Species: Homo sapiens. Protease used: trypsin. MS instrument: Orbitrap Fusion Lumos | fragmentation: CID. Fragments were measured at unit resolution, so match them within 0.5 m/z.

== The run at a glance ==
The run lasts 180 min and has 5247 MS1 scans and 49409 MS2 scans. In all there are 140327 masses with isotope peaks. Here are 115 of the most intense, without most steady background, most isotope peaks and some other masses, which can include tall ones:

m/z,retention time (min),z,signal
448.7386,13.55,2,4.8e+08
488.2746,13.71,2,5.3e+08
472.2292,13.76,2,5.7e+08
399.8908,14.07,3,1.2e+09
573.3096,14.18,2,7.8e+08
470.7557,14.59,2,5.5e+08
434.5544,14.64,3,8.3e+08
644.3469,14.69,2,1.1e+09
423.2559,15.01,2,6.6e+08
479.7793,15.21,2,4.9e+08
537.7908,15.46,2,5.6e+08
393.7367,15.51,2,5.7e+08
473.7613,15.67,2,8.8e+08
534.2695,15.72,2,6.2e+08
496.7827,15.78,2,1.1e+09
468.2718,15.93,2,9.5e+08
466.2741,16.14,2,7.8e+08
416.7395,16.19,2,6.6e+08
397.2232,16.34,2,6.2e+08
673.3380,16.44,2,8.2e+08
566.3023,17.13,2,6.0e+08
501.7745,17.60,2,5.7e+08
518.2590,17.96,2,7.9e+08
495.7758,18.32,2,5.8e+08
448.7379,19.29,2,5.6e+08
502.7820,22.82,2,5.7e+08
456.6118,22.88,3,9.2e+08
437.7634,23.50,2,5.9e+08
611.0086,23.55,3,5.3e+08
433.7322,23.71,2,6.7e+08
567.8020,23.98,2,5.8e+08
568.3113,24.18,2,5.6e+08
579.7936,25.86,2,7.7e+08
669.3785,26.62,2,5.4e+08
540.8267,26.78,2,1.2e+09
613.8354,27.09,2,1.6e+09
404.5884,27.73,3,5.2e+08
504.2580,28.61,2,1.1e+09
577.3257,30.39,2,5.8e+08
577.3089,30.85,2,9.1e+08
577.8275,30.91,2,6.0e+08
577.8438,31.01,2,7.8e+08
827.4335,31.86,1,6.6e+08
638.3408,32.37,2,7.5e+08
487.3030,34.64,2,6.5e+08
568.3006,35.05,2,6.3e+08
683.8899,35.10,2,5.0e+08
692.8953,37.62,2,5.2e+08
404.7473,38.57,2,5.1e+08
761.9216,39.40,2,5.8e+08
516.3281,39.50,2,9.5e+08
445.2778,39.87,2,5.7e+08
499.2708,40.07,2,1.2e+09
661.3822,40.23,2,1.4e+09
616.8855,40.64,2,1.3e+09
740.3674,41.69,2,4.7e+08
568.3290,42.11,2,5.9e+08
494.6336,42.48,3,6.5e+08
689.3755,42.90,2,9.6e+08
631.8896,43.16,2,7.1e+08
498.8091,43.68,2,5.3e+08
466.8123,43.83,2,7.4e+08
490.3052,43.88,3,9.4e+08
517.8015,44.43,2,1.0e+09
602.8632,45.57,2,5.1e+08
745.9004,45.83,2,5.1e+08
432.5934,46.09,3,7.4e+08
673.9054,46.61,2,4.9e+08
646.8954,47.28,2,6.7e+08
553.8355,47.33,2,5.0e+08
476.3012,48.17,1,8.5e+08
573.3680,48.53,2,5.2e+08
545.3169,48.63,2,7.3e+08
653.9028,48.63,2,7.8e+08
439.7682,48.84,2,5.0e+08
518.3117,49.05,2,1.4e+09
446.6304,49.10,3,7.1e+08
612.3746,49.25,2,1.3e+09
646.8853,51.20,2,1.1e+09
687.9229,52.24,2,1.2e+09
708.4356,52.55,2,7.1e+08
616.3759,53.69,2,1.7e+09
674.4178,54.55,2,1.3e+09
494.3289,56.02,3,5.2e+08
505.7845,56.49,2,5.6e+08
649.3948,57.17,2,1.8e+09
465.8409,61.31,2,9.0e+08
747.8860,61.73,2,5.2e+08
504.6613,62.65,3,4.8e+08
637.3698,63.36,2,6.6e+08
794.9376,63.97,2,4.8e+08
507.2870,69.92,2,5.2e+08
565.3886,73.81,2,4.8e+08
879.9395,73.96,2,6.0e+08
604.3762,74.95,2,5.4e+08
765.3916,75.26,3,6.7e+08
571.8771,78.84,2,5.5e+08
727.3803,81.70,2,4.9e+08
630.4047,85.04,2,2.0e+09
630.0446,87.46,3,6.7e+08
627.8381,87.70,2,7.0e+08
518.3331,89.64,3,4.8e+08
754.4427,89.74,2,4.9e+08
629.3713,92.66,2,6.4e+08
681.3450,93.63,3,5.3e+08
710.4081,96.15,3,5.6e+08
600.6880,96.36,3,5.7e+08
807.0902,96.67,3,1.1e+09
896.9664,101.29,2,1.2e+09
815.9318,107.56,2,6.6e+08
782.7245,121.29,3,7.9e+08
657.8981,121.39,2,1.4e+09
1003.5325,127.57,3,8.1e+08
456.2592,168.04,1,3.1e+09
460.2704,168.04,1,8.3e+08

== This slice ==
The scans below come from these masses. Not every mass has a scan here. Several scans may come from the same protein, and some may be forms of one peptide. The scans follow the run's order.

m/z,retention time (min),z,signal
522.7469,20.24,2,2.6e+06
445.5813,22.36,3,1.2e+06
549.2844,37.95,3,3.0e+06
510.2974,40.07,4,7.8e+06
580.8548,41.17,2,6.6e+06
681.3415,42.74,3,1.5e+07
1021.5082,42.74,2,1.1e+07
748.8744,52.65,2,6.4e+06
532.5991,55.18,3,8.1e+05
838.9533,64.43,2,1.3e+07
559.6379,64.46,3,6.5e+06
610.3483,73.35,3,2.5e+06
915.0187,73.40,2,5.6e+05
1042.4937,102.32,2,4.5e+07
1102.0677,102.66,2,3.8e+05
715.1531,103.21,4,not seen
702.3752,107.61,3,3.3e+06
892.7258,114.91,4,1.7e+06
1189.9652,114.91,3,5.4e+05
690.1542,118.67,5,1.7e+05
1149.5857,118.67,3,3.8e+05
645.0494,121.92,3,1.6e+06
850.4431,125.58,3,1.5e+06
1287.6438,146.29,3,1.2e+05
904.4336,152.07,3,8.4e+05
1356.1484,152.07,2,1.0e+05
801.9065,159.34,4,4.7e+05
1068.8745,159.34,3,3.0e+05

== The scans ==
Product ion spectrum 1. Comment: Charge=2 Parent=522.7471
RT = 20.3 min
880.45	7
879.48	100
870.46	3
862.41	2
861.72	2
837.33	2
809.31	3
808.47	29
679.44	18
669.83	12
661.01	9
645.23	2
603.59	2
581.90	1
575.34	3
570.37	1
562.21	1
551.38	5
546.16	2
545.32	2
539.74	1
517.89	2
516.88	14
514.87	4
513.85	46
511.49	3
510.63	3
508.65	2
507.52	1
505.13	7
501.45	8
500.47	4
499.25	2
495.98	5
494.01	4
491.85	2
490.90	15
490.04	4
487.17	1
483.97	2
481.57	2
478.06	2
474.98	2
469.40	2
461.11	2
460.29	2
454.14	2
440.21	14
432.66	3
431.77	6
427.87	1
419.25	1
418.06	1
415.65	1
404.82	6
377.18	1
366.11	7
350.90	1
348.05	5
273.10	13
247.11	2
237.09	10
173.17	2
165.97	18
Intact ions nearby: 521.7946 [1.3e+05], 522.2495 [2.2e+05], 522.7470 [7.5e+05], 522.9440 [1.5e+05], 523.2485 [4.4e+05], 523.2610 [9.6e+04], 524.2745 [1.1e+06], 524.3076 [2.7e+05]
Call: (tmt)-SAYQEAM(ox)
Confidence: 95%
From: 14-3-3 protein sigma (SFN, P31947)
Assigned peaks: b6 = 879.48, p-H2O^2 = 513.85, b5 = 808.47, y1 = 165.97, b4 = 679.44, y2 = 237.09, b6 13C = 880.45, y3 = 366.11, y3-H2O = 348.05, b3 = 551.38, b5 13C = 809.31, b6-NH3 = 862.41

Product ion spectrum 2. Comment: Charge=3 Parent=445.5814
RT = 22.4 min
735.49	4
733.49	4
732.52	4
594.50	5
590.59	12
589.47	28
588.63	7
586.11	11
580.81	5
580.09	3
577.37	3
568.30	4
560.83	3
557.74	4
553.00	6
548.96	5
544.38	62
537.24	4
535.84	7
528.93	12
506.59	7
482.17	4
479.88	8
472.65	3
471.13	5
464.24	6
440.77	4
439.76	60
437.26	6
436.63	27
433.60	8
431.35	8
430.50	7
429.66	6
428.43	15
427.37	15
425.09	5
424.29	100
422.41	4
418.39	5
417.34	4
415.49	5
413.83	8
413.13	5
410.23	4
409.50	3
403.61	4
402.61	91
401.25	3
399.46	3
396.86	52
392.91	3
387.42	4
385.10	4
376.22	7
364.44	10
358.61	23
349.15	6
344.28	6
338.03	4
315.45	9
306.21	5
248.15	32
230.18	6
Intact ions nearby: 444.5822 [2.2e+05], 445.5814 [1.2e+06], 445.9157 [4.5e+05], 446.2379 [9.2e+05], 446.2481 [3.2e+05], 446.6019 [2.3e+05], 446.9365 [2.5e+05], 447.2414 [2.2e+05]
Call: unassigned

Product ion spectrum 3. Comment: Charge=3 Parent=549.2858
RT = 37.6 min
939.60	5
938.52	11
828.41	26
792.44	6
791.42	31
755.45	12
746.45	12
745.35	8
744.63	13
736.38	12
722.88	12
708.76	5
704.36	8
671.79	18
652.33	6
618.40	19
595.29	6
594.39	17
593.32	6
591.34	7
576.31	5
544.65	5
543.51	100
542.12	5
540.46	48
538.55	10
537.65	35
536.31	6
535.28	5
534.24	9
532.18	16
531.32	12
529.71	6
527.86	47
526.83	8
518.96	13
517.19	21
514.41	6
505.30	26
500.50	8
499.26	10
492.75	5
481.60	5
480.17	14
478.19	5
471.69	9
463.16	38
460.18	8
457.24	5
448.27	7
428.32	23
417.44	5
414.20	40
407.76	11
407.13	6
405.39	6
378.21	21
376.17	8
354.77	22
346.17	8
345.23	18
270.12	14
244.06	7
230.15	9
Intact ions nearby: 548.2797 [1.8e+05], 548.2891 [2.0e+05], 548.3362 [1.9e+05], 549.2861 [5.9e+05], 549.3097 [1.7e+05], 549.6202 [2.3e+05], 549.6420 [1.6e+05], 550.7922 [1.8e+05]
Call: (tmt)-INHNFSQQC(cam)LR
Confidence: 99%
From: Eukaryotic translation initiation factor 3 subunit D (EIF3D, O15371)
Assigned peaks: p-H2O^3 = 543.51, y6 = 791.42, b5^2 = 428.32, b4^2 = 354.77, b3 = 594.39, y2-H2O = 270.12, b10^2 = 736.38, y7 = 938.52, b6^2 = 471.69, y8^2 or b7-H2O^2 = 526.83, y5 = 704.36, y3 = 448.27, y10^2 = 652.33, y6 13C = 792.44, y7 13C = 939.60, b2 = 457.24

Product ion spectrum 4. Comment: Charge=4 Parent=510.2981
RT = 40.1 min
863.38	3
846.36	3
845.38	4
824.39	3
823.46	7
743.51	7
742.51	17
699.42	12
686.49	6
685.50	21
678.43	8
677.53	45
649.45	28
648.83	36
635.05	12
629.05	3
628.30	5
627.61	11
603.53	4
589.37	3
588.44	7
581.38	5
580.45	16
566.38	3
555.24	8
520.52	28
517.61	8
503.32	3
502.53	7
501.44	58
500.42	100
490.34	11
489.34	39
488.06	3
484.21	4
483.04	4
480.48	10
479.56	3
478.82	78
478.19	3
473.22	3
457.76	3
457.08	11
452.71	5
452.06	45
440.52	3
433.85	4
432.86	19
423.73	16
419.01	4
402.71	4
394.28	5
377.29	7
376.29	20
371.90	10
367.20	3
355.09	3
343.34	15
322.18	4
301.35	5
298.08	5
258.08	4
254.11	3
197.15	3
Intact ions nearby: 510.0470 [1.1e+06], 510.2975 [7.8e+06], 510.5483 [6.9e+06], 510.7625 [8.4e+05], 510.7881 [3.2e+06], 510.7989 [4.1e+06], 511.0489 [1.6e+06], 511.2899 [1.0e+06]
Call: (tmt)-EK(tmt)APDC(cam)HGPVLK(tmt)
Confidence: 99%
From: Leucine-rich repeat-containing protein 42 (LRRC42, Q9Y546)
Assigned peaks: b5^2 = 500.42, b8^3 = 452.06, b8^2 = 677.53, y2 = 489.34, b7^2 = 648.83, y7^2 = 520.52, y4 = 685.50, y1 = 376.29, y5 = 742.51, b6^2 = 580.45, y4^2 = 343.34, b2-NH3 = 699.42, y2 13C = 490.34, y5^2 = 371.90, b10^3 = 517.61, y5 13C = 743.51, y1 13C = 377.29, y3 = 588.44, y4 13C = 686.49, y3 13C = 589.37, y6^2 = 440.52

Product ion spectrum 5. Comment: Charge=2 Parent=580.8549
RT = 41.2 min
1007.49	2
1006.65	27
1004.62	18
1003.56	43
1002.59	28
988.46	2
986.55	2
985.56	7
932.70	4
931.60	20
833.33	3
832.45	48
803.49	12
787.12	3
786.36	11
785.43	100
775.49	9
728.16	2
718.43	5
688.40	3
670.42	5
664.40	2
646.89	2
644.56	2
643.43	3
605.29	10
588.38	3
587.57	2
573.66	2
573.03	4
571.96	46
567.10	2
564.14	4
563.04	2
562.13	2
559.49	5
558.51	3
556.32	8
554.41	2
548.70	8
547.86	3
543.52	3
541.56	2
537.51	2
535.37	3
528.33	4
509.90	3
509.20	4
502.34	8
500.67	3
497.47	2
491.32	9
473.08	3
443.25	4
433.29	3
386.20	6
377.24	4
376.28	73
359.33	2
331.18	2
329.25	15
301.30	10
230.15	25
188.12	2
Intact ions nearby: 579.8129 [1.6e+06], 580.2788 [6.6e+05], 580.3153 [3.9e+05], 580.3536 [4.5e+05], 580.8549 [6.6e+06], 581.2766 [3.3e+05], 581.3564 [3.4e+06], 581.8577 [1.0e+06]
Call: (tmt)-VGGLNDK(tmt)
Confidence: 99%
From: NAD(P)H oxidoreductase RTN4IP1, mitochondrial (RTN4IP1, Q8WWV3)
Assigned peaks: b6 = 785.43, y1 = 376.28, y6 = 832.45, p-H2O^2 = 571.96, b1 = 329.25, b6 13C = 786.36, y3 = 605.29, a1 = 301.30, y5 = 775.49, y2 = 491.32, b4 = 556.32, b2 = 386.20, b5 = 670.42, y4 = 718.43, b3 = 443.25, a4 = 528.33, y1 13C = 377.24, y3-NH3 = 588.38, y6 13C = 833.33

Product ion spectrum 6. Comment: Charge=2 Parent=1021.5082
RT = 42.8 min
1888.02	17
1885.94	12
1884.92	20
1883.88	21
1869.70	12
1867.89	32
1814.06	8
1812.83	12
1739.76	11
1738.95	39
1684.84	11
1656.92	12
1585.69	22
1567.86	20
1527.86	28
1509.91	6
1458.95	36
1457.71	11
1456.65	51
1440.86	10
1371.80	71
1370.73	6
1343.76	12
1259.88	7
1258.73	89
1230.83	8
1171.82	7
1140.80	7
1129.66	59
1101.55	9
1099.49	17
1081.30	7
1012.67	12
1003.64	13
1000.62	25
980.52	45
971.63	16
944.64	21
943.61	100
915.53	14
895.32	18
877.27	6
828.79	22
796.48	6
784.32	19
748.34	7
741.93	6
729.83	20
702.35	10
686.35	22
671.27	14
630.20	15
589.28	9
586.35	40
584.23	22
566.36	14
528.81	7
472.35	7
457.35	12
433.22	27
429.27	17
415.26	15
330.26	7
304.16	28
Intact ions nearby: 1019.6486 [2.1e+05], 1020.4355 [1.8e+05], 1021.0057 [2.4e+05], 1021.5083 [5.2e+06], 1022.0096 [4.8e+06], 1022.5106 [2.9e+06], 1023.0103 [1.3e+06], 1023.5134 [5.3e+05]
Call: (tmt)-GAVEK(tmt)GEELSC(triox)EER
Confidence: 90%
From: 14-3-3 protein sigma (SFN, P31947)
Assigned peaks: b5 = 943.61, b8 = 1258.73, b9 = 1371.80, b7 = 1129.66, y10 = 1456.65, b4 = 586.35, b12 = 1738.95, b10 = 1458.95, b13 = 1867.89, y2 = 304.16, y3 = 433.22, b6 = 1000.62, y4 = 584.23, y11 = 1585.69, b5 13C = 944.64, y6 = 784.32, y7-H2O = 895.32, a3 = 429.27, y9 = 1099.49, y3-H2O = 415.26, a5 = 915.53, y5 = 671.27, b3 = 457.35, a9 = 1343.76, p-H2O^2 = 1012.67, y10 13C = 1457.71, y12 = 1684.84, b12 13C = 1739.76, b10-H2O = 1440.86, y9-H2O = 1081.30, a2 = 330.26, b8 13C = 1259.88, b11-H2O^2 = 796.48

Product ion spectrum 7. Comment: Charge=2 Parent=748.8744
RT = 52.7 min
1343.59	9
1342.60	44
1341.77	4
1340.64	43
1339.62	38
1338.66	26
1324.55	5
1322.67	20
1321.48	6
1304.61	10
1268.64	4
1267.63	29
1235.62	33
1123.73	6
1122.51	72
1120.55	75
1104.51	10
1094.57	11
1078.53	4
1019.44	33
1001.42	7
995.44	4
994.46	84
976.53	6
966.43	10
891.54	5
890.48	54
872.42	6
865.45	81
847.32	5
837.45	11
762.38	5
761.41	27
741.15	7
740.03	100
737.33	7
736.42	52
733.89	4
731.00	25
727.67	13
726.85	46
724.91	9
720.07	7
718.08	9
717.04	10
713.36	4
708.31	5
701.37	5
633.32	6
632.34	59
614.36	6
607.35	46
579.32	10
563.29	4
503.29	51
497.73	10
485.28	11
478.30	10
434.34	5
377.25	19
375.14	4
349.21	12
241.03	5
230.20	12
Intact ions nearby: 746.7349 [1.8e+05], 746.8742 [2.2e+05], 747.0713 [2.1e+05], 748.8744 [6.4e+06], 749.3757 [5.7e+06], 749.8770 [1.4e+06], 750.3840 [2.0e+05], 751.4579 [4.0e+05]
Call: (tmt)-FTEEEEQLSR
Confidence: 99%
From: Cocaine esterase (CES2, O00748)
Assigned peaks: p-H2O^2 = 740.03, b6 = 994.46, b5 = 865.45, y9 = 1120.55, b7 = 1122.51, y5 = 632.34, y7 = 890.48, b4 = 736.42, y4 = 503.29, b3 = 607.35, y8 = 1019.44, b8 = 1235.62, y6 = 761.41, b9 = 1322.67, b1 = 377.25, a1 = 349.21, a5 = 837.45, y4-H2O = 485.28, a7 = 1094.57, a6 = 966.43, b2 = 478.30, b9-H2O = 1304.61, b7-H2O = 1104.51, a3 = 579.32, b4 13C = 737.33, y8-H2O = 1001.42, y5-H2O = 614.36, y7-H2O = 872.42, y5 13C = 633.32, b6-H2O = 976.53, a4 = 708.31, y6 13C = 762.38, y7 13C = 891.54, b5-H2O = 847.32, b6 13C = 995.44, y3 = 375.14

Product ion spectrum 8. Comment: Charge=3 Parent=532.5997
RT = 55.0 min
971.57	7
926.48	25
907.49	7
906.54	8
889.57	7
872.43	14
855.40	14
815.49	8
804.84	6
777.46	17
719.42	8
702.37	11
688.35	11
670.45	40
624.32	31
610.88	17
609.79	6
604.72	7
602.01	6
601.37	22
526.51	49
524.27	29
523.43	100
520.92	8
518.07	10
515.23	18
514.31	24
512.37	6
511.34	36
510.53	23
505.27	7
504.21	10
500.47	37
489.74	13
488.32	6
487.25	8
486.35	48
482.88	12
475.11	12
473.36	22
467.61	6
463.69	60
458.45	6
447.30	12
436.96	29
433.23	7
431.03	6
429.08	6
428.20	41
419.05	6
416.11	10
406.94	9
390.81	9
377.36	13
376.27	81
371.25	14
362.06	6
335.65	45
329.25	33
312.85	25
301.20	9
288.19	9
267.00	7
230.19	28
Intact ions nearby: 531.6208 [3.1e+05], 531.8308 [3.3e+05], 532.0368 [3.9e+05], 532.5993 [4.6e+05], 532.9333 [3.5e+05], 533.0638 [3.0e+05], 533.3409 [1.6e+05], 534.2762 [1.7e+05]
Call: (tmt)-YEDM(ox)AAFM(ox)K(tmt)
Confidence: 99%
From: 14-3-3 protein sigma (SFN, P31947)
Assigned peaks: y2 = 523.43, y1 = 376.27, b6^2 = 463.69, y3^2 = 335.65, b5^2 = 428.20, y3 = 670.45, y2 13C = 524.27, b6 = 926.48, b8^2 = 610.88, y4^2 = 371.25, b5 = 855.40, y1 13C = 377.36, y5^2 = 406.94

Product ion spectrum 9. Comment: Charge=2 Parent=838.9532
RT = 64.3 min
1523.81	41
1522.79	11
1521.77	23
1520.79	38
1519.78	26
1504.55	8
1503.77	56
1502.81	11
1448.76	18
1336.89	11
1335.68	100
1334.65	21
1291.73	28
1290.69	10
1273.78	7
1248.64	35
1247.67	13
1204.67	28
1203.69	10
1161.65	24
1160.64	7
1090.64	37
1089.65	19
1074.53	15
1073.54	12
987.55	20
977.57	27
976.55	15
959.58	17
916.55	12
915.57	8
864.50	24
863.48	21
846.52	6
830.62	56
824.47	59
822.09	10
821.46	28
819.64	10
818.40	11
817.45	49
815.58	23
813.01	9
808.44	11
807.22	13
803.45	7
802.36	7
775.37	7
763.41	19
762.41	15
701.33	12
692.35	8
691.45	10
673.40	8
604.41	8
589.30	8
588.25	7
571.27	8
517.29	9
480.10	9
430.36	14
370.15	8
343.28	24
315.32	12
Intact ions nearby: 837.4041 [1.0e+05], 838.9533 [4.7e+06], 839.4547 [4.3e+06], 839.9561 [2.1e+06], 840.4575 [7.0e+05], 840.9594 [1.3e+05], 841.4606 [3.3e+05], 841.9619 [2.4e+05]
Call: (tmt)-LSSSSATLLNSPDR
Confidence: 99%
From: Ensconsin (MAP7, Q14244)
Assigned peaks: b1 = 343.28, y13 = 1334.65, b7 = 863.48, b9 = 1089.65, b6 = 762.41, b8 = 976.55, b2 = 430.36, y12 = 1247.67, a1 = 315.32, y10 = 1073.54, y6 = 701.33, b13 = 1502.81, b5 = 691.45, b10 = 1203.69, b11 = 1290.69, b3 = 517.29, y8 = 915.57, y5-NH3 = 571.27, y3-NH3 = 370.15, b5-H2O = 673.40, b4 = 604.41, b11-NH3 = 1273.78, y11 = 1160.64, y5 = 588.25, b7-NH3 = 846.52

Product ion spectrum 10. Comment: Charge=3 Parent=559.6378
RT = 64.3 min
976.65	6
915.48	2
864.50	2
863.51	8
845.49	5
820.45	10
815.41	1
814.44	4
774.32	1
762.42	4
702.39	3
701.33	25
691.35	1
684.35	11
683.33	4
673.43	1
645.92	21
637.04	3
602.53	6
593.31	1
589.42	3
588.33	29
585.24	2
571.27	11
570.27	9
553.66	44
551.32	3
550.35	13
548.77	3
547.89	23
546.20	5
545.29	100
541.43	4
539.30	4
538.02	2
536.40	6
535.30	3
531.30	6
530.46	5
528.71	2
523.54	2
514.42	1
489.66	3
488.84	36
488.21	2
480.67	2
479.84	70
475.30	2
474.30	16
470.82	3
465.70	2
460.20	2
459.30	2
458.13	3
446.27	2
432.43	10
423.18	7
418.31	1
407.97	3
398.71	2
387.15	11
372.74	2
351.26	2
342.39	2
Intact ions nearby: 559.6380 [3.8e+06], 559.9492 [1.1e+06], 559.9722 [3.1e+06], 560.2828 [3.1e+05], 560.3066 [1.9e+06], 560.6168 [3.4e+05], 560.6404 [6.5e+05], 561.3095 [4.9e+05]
The same neutral mass as scan 9, at another charge and at about the same time. Shared peaks include that scan's b6, b7, b8, y5, y6 and y8.
Call: (tmt)-LSSSSATLLNSPDR
Confidence: 99%
From: Ensconsin (MAP7, Q14244)
Assigned peaks: b9^2 = 545.29, b8-H2O^2 = 479.84, p-H2O^3 = 553.66, b8^2 = 488.84, y5 = 588.33, y6 = 701.33, b11^2 = 645.92, y4 = 474.30, y5-NH3 = 571.27, y3 = 387.15, y6-NH3 = 684.35, b7^2 = 432.43, y5-H2O = 570.27, b7 = 863.51, b8 = 976.65, b9-H2O^2 = 536.40, b10^2 = 602.53, b7-H2O = 845.49, b6 = 762.42, y7 = 814.44, y5 13C = 589.42, y7^2 = 407.97, y6 13C = 702.39, y4 13C = 475.30, y6^2 = 351.26, y8 = 915.48, b7 13C = 864.50, y7 13C = 815.41

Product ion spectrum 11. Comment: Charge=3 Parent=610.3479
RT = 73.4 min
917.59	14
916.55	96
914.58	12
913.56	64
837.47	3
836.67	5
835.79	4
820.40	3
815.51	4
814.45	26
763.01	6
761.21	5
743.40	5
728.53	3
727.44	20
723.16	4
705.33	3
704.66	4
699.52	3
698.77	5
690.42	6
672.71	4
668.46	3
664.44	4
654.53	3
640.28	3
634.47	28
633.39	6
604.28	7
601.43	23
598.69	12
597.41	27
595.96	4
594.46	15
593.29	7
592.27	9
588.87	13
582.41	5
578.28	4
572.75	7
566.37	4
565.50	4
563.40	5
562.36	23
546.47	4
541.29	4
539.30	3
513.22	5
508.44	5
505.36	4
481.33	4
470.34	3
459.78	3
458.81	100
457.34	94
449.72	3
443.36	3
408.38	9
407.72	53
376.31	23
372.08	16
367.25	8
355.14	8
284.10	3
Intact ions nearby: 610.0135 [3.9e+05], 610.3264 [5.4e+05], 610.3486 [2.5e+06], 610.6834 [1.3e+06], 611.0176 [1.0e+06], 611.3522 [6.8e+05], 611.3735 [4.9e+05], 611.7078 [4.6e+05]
Call: (tmt)-SQAAVGAVPEGAWK(tmt)
Confidence: 99%
From: Polyamine-transporting ATPase 13A2 (ATP13A2, Q9NQ11)
Assigned peaks: y6^2 = 458.81, y6 = 916.55, b8^2 = 457.34, b8 = 913.56, b7^2 = 407.72, b12^2 = 634.47, b7 = 814.45, y2 = 562.36, y1 = 376.31, b13^2 = 727.44, y6 13C = 917.59, b8 13C = 914.58, b11^2 = 598.69, y4 = 690.42, y3 = 633.39, b6 = 743.40, y7^2 = 508.44, y2 13C = 563.40, b7 13C = 815.51, b5-H2O = 668.46

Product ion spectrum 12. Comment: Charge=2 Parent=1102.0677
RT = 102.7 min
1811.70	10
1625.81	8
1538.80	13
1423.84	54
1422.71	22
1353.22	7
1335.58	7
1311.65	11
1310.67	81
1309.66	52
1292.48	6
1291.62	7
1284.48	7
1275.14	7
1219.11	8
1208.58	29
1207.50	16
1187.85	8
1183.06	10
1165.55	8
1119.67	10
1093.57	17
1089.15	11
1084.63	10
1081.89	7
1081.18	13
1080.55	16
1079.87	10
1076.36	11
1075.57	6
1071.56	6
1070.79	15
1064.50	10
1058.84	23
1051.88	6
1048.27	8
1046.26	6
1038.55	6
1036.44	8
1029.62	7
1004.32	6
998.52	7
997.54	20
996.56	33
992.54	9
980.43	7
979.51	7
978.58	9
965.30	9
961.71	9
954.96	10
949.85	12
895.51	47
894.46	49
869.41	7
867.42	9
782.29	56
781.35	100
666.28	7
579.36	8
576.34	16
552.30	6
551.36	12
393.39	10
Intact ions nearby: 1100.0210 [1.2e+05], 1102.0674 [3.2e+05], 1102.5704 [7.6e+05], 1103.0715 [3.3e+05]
Call: (tmt)-YWSDIPTDQYESLK(tmt)
Confidence: 99%
From: Importin-13 (IPO13, O94829)
Assigned peaks: b4 = 781.35, b4 13C = 782.29, y9 = 1309.66, b5 = 894.46, y6 = 996.56, y10 = 1422.71, y6 13C = 997.54, y3 = 576.34, b8 = 1207.50, a2 = 551.36, a7 = 1064.50, b1 = 393.39, y6-H2O = 978.58, b2 = 579.36, b9 = 1335.58, b3 = 666.28, y9-H2O = 1291.62, b7-NH3 = 1075.57, y9-H2O 13C = 1292.48

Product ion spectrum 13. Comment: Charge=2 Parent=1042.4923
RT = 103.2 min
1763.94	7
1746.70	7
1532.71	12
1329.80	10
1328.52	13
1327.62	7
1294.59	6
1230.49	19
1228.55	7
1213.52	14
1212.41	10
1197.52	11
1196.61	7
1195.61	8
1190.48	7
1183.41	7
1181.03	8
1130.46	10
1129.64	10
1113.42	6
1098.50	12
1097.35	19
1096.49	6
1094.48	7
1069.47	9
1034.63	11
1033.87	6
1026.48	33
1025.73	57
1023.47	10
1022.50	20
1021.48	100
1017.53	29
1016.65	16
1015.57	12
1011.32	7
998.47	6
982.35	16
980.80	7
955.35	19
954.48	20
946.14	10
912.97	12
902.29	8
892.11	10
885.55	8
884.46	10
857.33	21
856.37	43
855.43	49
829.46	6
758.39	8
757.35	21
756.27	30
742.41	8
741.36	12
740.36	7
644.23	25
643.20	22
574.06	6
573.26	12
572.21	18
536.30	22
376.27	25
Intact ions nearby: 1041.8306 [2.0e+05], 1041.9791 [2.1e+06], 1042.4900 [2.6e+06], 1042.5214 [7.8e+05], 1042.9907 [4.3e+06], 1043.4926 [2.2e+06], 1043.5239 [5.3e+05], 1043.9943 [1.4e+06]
Call: unassigned

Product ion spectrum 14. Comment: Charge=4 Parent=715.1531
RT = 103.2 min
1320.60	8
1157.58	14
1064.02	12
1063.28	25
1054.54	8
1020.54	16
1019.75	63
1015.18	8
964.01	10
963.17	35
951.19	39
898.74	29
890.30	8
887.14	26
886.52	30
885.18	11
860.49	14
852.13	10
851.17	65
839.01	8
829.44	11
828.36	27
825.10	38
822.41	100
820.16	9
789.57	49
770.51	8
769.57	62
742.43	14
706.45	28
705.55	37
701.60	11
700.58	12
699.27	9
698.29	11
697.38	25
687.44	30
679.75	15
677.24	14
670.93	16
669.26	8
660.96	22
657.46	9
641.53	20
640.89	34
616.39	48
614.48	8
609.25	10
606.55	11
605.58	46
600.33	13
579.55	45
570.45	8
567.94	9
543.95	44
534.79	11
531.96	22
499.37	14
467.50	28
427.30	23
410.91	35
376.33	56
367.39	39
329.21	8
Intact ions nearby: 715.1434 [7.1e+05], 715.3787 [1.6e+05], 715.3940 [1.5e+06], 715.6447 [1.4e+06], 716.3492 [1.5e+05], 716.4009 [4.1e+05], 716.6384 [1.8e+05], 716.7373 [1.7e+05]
Call: (tmt)-GIVDQSQQAYQEAFEISK(tmt)K(tmt) picked at isotope +1
Confidence: 90%
Next best: (tmt)-T(ph)GPPASIRGGGGGAEK(tmt)ATPLAPK(tmt), 5%
From: 14-3-3 protein zeta/delta (YWHAZ, P63104)
Assigned peaks (best match): y10^2 = 851.17, y9^2 = 769.57, y1 = 376.33, y6^2 = 605.58, y2^2 = 367.39, y8^2 = 705.55, y3^2 = 410.91, y7^2 = 640.89, y11^2 = 886.52, y4^2 = 467.50, y5^2 = 531.96, b5 = 742.43, b3 = 499.37, y10^3 = 567.94, b4 = 614.48

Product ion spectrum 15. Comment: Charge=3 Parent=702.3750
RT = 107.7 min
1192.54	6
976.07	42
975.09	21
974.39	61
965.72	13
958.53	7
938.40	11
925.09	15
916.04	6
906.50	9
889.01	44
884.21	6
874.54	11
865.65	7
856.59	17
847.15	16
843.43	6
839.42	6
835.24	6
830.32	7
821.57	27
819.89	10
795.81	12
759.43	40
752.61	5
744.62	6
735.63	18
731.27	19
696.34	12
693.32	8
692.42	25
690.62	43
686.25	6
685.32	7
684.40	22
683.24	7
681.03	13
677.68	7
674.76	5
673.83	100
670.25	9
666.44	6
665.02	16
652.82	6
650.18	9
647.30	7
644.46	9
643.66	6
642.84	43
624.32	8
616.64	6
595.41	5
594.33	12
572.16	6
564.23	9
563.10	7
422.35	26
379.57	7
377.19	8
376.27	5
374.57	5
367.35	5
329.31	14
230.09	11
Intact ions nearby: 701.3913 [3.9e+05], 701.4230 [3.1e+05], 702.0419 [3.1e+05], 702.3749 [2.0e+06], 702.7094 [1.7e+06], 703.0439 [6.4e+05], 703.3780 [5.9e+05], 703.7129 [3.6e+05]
Call: none found

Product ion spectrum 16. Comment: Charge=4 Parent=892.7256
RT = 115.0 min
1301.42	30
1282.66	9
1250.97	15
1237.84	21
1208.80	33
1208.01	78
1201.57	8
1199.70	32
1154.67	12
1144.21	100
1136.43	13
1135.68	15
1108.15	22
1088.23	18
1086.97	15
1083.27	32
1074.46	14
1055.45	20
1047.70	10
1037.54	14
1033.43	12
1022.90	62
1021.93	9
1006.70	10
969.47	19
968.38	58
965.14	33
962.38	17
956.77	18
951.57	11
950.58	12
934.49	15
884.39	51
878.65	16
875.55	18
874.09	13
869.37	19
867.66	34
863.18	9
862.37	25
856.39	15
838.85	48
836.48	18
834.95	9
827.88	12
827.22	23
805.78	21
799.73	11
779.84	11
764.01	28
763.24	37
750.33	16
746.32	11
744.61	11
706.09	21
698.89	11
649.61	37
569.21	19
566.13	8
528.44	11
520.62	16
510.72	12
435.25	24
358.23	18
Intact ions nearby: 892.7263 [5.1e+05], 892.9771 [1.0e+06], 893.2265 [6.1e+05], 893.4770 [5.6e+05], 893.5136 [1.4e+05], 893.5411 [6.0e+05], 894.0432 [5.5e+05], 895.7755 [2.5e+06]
Call: (tmt)-QPNENGVSVQNENFEEIINLPIGSK(tmt)PSR
Confidence: 90%
From: Ensconsin (MAP7, Q14244)
Assigned peaks: y19^2 = 1208.01, b16^2 = 1022.90, b7 = 968.38, y20^3 = 838.85, y10^2 = 649.61, y21^3 = 867.66, y15^2 = 965.14, y11^2 = 706.09, b8 = 1055.45, b7 13C = 969.47, b3 = 569.21, b6 = 869.37, b1 = 358.23, y17^2 = 1086.97, b9-H2O or b18^2 = 1136.43, b9 = 1154.67, b10 = 1282.66, y16^2 = 1021.93

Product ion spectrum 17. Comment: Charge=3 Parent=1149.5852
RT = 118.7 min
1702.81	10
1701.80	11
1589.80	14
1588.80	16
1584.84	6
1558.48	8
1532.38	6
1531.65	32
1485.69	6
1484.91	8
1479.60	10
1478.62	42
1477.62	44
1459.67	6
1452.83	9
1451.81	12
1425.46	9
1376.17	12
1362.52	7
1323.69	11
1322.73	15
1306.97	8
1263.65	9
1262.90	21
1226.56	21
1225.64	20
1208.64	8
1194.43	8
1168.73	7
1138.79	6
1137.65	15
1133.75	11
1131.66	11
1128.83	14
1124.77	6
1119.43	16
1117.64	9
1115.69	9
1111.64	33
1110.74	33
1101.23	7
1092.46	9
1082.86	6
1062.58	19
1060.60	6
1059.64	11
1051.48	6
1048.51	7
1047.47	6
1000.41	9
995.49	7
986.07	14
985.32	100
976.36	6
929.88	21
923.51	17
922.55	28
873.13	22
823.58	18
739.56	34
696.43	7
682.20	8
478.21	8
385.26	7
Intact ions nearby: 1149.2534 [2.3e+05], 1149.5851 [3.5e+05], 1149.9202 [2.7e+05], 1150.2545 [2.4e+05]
Call: (tmt)-TFPLC(cam)FDDHDPAVIHENASQPEVLVPIR picked at isotope +1
Confidence: 90%
Next best: (tmt)-TFPLC(cam)FDDHDPAVIHENASQ(deam)PEVLVPIR, 5%
From: SWI/SNF-related matrix-associated actin-dependent regulator of chromatin subfamily B member 1 (SMARCB1, Q12824)
Assigned peaks (best match): y18^2 = 985.32, b10 = 1477.62, b10 13C = 1478.62, b10^2 = 739.56, b17-H2O^2 or y20^2 = 1110.74, b25^2 = 1531.65, y8 = 922.55, b13^2 = 873.13, y22^2 = 1226.56, b14^2 = 929.88, b20^2 = 1262.90, b8 = 1225.64, b16^2 = 1062.58, b12^2 = 823.58, y8 13C = 923.51, y14 = 1588.80, b17^2 = 1119.43, y12 = 1322.73, y10 = 1137.65, y14 13C = 1589.80, y13 = 1451.81, y12 13C = 1323.69, y15 = 1701.80, y15 13C = 1702.81, y13 13C = 1452.83, b23^2 = 1425.46, b7-H2O = 1092.46, y27^2 = 1558.48, y26^2 = 1484.91, y11 = 1208.64, b2 = 478.21, b9 = 1362.52, y6 = 696.43, y21^2 = 1168.73, y3 = 385.26, b6 = 995.49, b10-H2O = 1459.67, y10 13C = 1138.79

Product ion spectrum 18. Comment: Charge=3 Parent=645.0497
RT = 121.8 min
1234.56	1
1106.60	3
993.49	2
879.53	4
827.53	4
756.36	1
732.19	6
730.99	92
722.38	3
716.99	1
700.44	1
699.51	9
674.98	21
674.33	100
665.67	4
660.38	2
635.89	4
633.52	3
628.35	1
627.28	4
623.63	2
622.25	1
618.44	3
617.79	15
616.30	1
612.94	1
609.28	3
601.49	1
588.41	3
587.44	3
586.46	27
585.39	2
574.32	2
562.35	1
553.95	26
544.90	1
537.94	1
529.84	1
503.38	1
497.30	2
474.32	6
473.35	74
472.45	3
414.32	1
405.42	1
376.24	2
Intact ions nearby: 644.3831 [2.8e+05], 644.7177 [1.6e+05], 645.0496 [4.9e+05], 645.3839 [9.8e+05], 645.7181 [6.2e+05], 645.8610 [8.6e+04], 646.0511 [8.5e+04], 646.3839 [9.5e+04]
Call: (tmt)-NM(ox)LQFNLQILPK(tmt)
Confidence: 99%
From: Eukaryotic translation initiation factor 3 subunit D (EIF3D, O15371)
Assigned peaks: b9^2 = 674.33, b10^2 = 730.99, y2 = 473.35, y3 = 586.46, b7^2 = 553.95, b8^2 = 617.79, y4 = 699.51, b5 = 879.53, y5 = 827.53, b7 = 1106.60, y3 13C = 587.44, y1 = 376.24, b6^2 = 497.30, b6 = 993.49, y4 13C = 700.44

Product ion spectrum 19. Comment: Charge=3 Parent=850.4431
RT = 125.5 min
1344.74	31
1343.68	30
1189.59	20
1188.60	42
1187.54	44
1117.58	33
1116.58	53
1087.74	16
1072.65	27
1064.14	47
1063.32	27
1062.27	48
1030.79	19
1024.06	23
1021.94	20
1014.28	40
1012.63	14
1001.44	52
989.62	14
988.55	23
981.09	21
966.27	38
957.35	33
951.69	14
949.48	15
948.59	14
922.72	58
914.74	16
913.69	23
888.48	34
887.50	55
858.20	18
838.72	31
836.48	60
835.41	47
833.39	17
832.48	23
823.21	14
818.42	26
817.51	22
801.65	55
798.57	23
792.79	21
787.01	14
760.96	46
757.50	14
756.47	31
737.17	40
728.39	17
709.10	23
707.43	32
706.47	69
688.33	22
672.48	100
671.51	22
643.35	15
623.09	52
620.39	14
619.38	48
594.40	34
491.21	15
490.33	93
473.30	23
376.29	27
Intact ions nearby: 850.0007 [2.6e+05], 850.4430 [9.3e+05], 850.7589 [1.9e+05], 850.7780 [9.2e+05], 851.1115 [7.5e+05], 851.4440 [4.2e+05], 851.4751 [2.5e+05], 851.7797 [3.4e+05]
Call: (tmt)-NIADLMTQAGVEELESENK(tmt)
Confidence: 99%
From: Heat shock factor-binding protein 1 (HSBP1, O75506)
Assigned peaks: b11^2 = 672.48, y2 = 490.33, y4 = 706.47, b15^2 = 922.72, b6 = 887.50, b13^2 = 801.65, b8 = 1116.58, b10^2 = 623.09, y3 = 619.38, y5 = 835.41, b9 = 1187.54, b12^2 = 737.17, b16^2 = 966.27, b9^2 = 594.40, b6 13C = 888.48, b8 13C = 1117.58, y4 13C = 707.43, b5 = 756.47, b11 = 1343.68, y1 = 376.29, y5-NH3 = 818.42, b7 = 988.55, b15-H2O^2 = 913.69, y2-NH3 = 473.30, y4-H2O = 688.33, y5-H2O = 817.51, b17^2 = 1030.79, b14^2 = 858.20, b18^2 = 1087.74, y2 13C = 491.21, b4 = 643.35, y3 13C = 620.39, b7 13C = 989.62, b5 13C = 757.50, y6 = 948.59

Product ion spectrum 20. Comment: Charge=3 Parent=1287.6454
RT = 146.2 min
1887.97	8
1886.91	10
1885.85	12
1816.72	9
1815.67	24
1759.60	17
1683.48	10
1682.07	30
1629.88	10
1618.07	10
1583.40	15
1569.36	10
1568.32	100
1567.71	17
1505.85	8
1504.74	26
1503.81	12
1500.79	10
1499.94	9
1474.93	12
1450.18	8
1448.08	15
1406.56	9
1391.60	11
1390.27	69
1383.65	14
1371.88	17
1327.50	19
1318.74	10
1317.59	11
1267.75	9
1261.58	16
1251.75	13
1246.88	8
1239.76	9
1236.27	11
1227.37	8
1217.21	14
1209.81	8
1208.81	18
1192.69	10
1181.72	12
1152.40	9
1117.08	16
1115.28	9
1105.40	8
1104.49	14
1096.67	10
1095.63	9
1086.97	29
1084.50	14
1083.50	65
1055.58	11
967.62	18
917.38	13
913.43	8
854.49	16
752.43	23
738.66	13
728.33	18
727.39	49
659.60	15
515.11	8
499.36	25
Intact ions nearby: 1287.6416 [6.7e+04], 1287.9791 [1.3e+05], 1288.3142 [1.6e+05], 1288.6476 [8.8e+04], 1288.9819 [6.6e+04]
Call: (tmt)-NGNPN(deam)GEGLPHWPLFDQEEQYLQLNLQPAVGR
Confidence: 90%
Next best: (tmt)-N(deam)GNPNGEGLPHWPLFDQEEQYLQLNLQPAVGR, 5%
From: Cocaine esterase (CES2, O00748)
Assigned peaks (best match): b9 = 1083.50, b5 = 727.39, b27^2 = 1682.07, y5 = 499.36, b30^2 = 1815.67, b12^2 = 752.43, b21^2 = 1327.50, y9 = 967.62, b5 13C = 728.33, y11 = 1208.81, y31^2 = 1759.60, y12 = 1371.88, y27^2 = 1567.71, b18^2 = 1117.08, y8 = 854.49, b11^2 = 659.60, b23^2 = 1448.08, b9 13C = 1084.50, b22^2 = 1383.65, b12 = 1503.81, b19^2 = 1181.72, y25^2 = 1474.93, a9 = 1055.58, b11 = 1317.59, b11 13C = 1318.74, y13 13C = 1500.79, b26^2 = 1618.07, y13 = 1499.94, y10 = 1095.63, b7 = 913.43, y11 13C = 1209.81

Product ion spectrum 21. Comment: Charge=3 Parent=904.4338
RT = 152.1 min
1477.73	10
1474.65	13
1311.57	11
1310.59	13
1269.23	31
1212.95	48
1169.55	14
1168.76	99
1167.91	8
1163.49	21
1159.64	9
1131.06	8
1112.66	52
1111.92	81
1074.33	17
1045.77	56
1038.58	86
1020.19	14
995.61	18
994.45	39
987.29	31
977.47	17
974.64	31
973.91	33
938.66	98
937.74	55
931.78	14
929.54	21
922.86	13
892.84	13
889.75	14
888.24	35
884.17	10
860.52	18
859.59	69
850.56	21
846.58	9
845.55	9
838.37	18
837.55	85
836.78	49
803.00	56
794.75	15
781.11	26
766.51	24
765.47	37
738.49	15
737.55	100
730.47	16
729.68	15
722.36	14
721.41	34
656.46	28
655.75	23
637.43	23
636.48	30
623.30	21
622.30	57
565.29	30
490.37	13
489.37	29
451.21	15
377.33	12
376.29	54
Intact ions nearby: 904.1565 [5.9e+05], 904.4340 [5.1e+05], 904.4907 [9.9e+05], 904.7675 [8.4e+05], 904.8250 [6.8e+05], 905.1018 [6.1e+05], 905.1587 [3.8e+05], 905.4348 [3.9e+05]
Call: (tmt)-FQLEDDGEFYMIGSEVGNYLR
Confidence: 99%
From: SWI/SNF-related matrix-associated actin-dependent regulator of chromatin subfamily B member 1 (SMARCB1, Q12824)
Assigned peaks: b10^2 = 737.55, b12^2 = 859.59, y5 = 622.30, b11^2 = 803.00, b16^2 = 1045.77, b19^2 = 1212.95, y9 = 994.45, b13^2 = 888.24, y6 = 721.41, b20^2 = 1269.23, y4 = 565.29, y5 13C = 623.30, y7 or b12-H2O^2 = 850.56, b8 = 1163.49, y9 13C = 995.61, b6 = 977.47, b17^2 = 1074.33, b4-NH3 = 730.47, y3 = 451.21, b14^2 = 931.78, y6 13C = 722.36, b9 = 1310.59, b9 13C = 1311.57, b18^2 = 1131.06, y20^2 = 1167.91

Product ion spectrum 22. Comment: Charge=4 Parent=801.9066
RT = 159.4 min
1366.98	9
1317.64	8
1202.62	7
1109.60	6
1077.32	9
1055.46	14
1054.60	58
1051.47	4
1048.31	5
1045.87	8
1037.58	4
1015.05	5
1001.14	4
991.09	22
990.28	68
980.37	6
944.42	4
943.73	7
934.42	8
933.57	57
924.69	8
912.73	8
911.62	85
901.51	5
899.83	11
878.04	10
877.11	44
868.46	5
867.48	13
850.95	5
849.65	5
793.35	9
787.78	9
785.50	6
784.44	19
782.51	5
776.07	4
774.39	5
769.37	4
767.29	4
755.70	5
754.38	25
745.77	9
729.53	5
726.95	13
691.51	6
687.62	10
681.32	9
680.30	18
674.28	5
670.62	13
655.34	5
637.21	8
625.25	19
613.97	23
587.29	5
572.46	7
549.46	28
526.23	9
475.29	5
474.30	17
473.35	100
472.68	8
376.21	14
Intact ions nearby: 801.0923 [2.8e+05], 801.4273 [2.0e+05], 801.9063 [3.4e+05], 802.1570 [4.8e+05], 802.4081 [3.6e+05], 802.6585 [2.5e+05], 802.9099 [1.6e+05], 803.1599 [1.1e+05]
Call: (tmt)-SS(ph)PVPEMLEESQELLEPVVDDVPK(tmt)
Confidence: 80%
Next best: (tmt)-S(ph)SPVPEMLEESQELLEPVVDDVPK(tmt), 5%
From: DENN domain-containing protein 4C (DENND4C, Q5VZ89)
Assigned peaks (best match): y2 = 473.35, b15^2 = 990.28, b16^2 = 1054.60, b14^2 = 933.57, b13^2 = 877.11, y8^2 = 549.46, y9^2 = 613.97, y5-H2O = 784.44, b4 = 680.30, y2 13C = 474.30, y1 = 376.21, y10^2 = 670.62, y11^2 = 726.95, y4 = 687.62, b22^2 = 1366.98, b4 13C = 681.32, y3 = 572.46, y12-H2O^2 = 782.51, y6 = 901.51, b7 = 1037.58

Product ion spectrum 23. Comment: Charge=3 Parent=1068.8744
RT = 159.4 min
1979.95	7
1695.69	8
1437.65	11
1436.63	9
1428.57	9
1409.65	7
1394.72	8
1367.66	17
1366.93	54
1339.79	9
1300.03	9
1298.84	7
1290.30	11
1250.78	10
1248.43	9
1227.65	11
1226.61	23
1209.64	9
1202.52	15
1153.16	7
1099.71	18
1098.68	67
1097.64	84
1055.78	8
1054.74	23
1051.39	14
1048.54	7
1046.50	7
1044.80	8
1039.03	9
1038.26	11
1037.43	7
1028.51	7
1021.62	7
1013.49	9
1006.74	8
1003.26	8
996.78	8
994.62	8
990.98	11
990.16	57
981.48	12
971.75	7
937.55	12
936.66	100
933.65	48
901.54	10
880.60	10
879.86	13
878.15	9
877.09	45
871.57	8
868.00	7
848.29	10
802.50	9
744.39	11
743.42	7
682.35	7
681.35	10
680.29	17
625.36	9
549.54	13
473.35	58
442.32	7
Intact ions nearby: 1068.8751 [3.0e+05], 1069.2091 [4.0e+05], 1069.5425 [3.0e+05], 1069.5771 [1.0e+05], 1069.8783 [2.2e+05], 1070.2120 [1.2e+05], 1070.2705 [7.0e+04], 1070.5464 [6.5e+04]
Call: (tmt)-SS(ph)PVPEMLEESQELLEPVVDDVPK(tmt)
Confidence: 70%
Next best: (tmt)-S(ph)SPVPEMLEESQELLEPVVDDVPK(tmt), 15%
From: DENN domain-containing protein 4C (DENND4C, Q5VZ89)
Assigned peaks (best match): y8 = 1097.64, y8 13C = 1098.68, y2 = 473.35, b15^2 = 990.16, b22^2 = 1366.93, b14^2 = 933.65, b13^2 = 877.09, y9 = 1226.61, b16^2 = 1054.74, b4 = 680.29, b19^2 = 1202.52, y8^2 = 549.54, y9 13C = 1227.65, y6 = 901.54, b20-H2O^2 = 1250.78, b4 13C = 681.35, y5 = 802.50, y9-NH3 = 1209.64, y10 = 1339.79, b13-H2O^2 = 868.00, y16^2 = 1028.51, b7 = 1037.43

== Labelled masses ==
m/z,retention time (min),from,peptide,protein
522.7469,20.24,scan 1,(tmt)-SAYQEAM(ox),SFN
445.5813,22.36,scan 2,unknown,-
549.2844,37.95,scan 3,(tmt)-INHNFSQQC(cam)LR,EIF3D
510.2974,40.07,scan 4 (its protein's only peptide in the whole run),(tmt)-EK(tmt)APDC(cam)HGPVLK(tmt),LRRC42 (rests on one peptide)
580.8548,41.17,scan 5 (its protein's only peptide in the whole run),(tmt)-VGGLNDK(tmt),RTN4IP1 (rests on one peptide)
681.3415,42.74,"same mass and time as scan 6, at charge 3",(tmt)-GAVEK(tmt)GEELSC(triox)EER,SFN
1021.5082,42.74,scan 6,(tmt)-GAVEK(tmt)GEELSC(triox)EER,SFN
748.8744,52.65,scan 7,(tmt)-FTEEEEQLSR,CES2
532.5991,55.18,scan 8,(tmt)-YEDM(ox)AAFM(ox)K(tmt),SFN
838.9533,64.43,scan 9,(tmt)-LSSSSATLLNSPDR,MAP7
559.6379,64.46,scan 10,(tmt)-LSSSSATLLNSPDR,MAP7
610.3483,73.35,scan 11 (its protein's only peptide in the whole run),(tmt)-SQAAVGAVPEGAWK(tmt),ATP13A2 (rests on one peptide)
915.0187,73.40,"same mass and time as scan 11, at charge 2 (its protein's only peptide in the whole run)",(tmt)-SQAAVGAVPEGAWK(tmt),ATP13A2 (rests on one peptide)
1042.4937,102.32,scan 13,unknown,-
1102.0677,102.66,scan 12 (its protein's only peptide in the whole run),(tmt)-YWSDIPTDQYESLK(tmt),IPO13 (rests on one peptide)
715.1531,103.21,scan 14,(tmt)-GIVDQSQQAYQEAFEISK(tmt)K(tmt) picked at isotope +1,YWHAZ
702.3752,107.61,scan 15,unknown,-
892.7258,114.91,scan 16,(tmt)-QPNENGVSVQNENFEEIINLPIGSK(tmt)PSR,MAP7
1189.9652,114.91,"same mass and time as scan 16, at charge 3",(tmt)-QPNENGVSVQNENFEEIINLPIGSK(tmt)PSR,MAP7
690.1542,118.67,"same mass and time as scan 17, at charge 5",(tmt)-TFPLC(cam)FDDHDPAVIHENASQPEVLVPIR picked at isotope +1,SMARCB1
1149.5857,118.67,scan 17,(tmt)-TFPLC(cam)FDDHDPAVIHENASQPEVLVPIR picked at isotope +1,SMARCB1
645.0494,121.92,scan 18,(tmt)-NM(ox)LQFNLQILPK(tmt),EIF3D
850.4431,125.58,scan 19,(tmt)-NIADLMTQAGVEELESENK(tmt),HSBP1
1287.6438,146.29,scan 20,(tmt)-NGNPN(deam)GEGLPHWPLFDQEEQYLQLNLQPAVGR (site uncertain),CES2
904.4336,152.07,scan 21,(tmt)-FQLEDDGEFYMIGSEVGNYLR,SMARCB1
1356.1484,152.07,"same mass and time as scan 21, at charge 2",(tmt)-FQLEDDGEFYMIGSEVGNYLR,SMARCB1
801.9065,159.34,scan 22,(tmt)-SS(ph)PVPEMLEESQELLEPVVDDVPK(tmt) (site uncertain),DENND4C
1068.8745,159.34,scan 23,(tmt)-SS(ph)PVPEMLEESQELLEPVVDDVPK(tmt) (site uncertain),DENND4C

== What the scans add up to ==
- Scans 1, 6 and 8: 3 peptides of 14-3-3 protein sigma (SFN, P31947). These scans cover residues 19-41 and 149-155 of its 248 residues.
- Scans 3 and 18: 2 peptides of Eukaryotic translation initiation factor 3 subunit D (EIF3D, O15371). These scans cover residues 113-124 and 319-329 of its 548 residues.
- Scans 7 and 20: 2 peptides of Cocaine esterase (CES2, O00748). These scans cover residues 476-485 and 497-528 of its 559 residues.
- Scans 9, 10 and 16: 2 peptides of Ensconsin (MAP7, Q14244). These scans cover residues 199-212 and 679-706 of its 749 residues.
- Scans 17 and 21: 2 peptides of SWI/SNF-related matrix-associated actin-dependent regulator of chromatin subfamily B member 1 (SMARCB1, Q12824). These scans cover residues 17-37 and 163-190 of its 385 residues.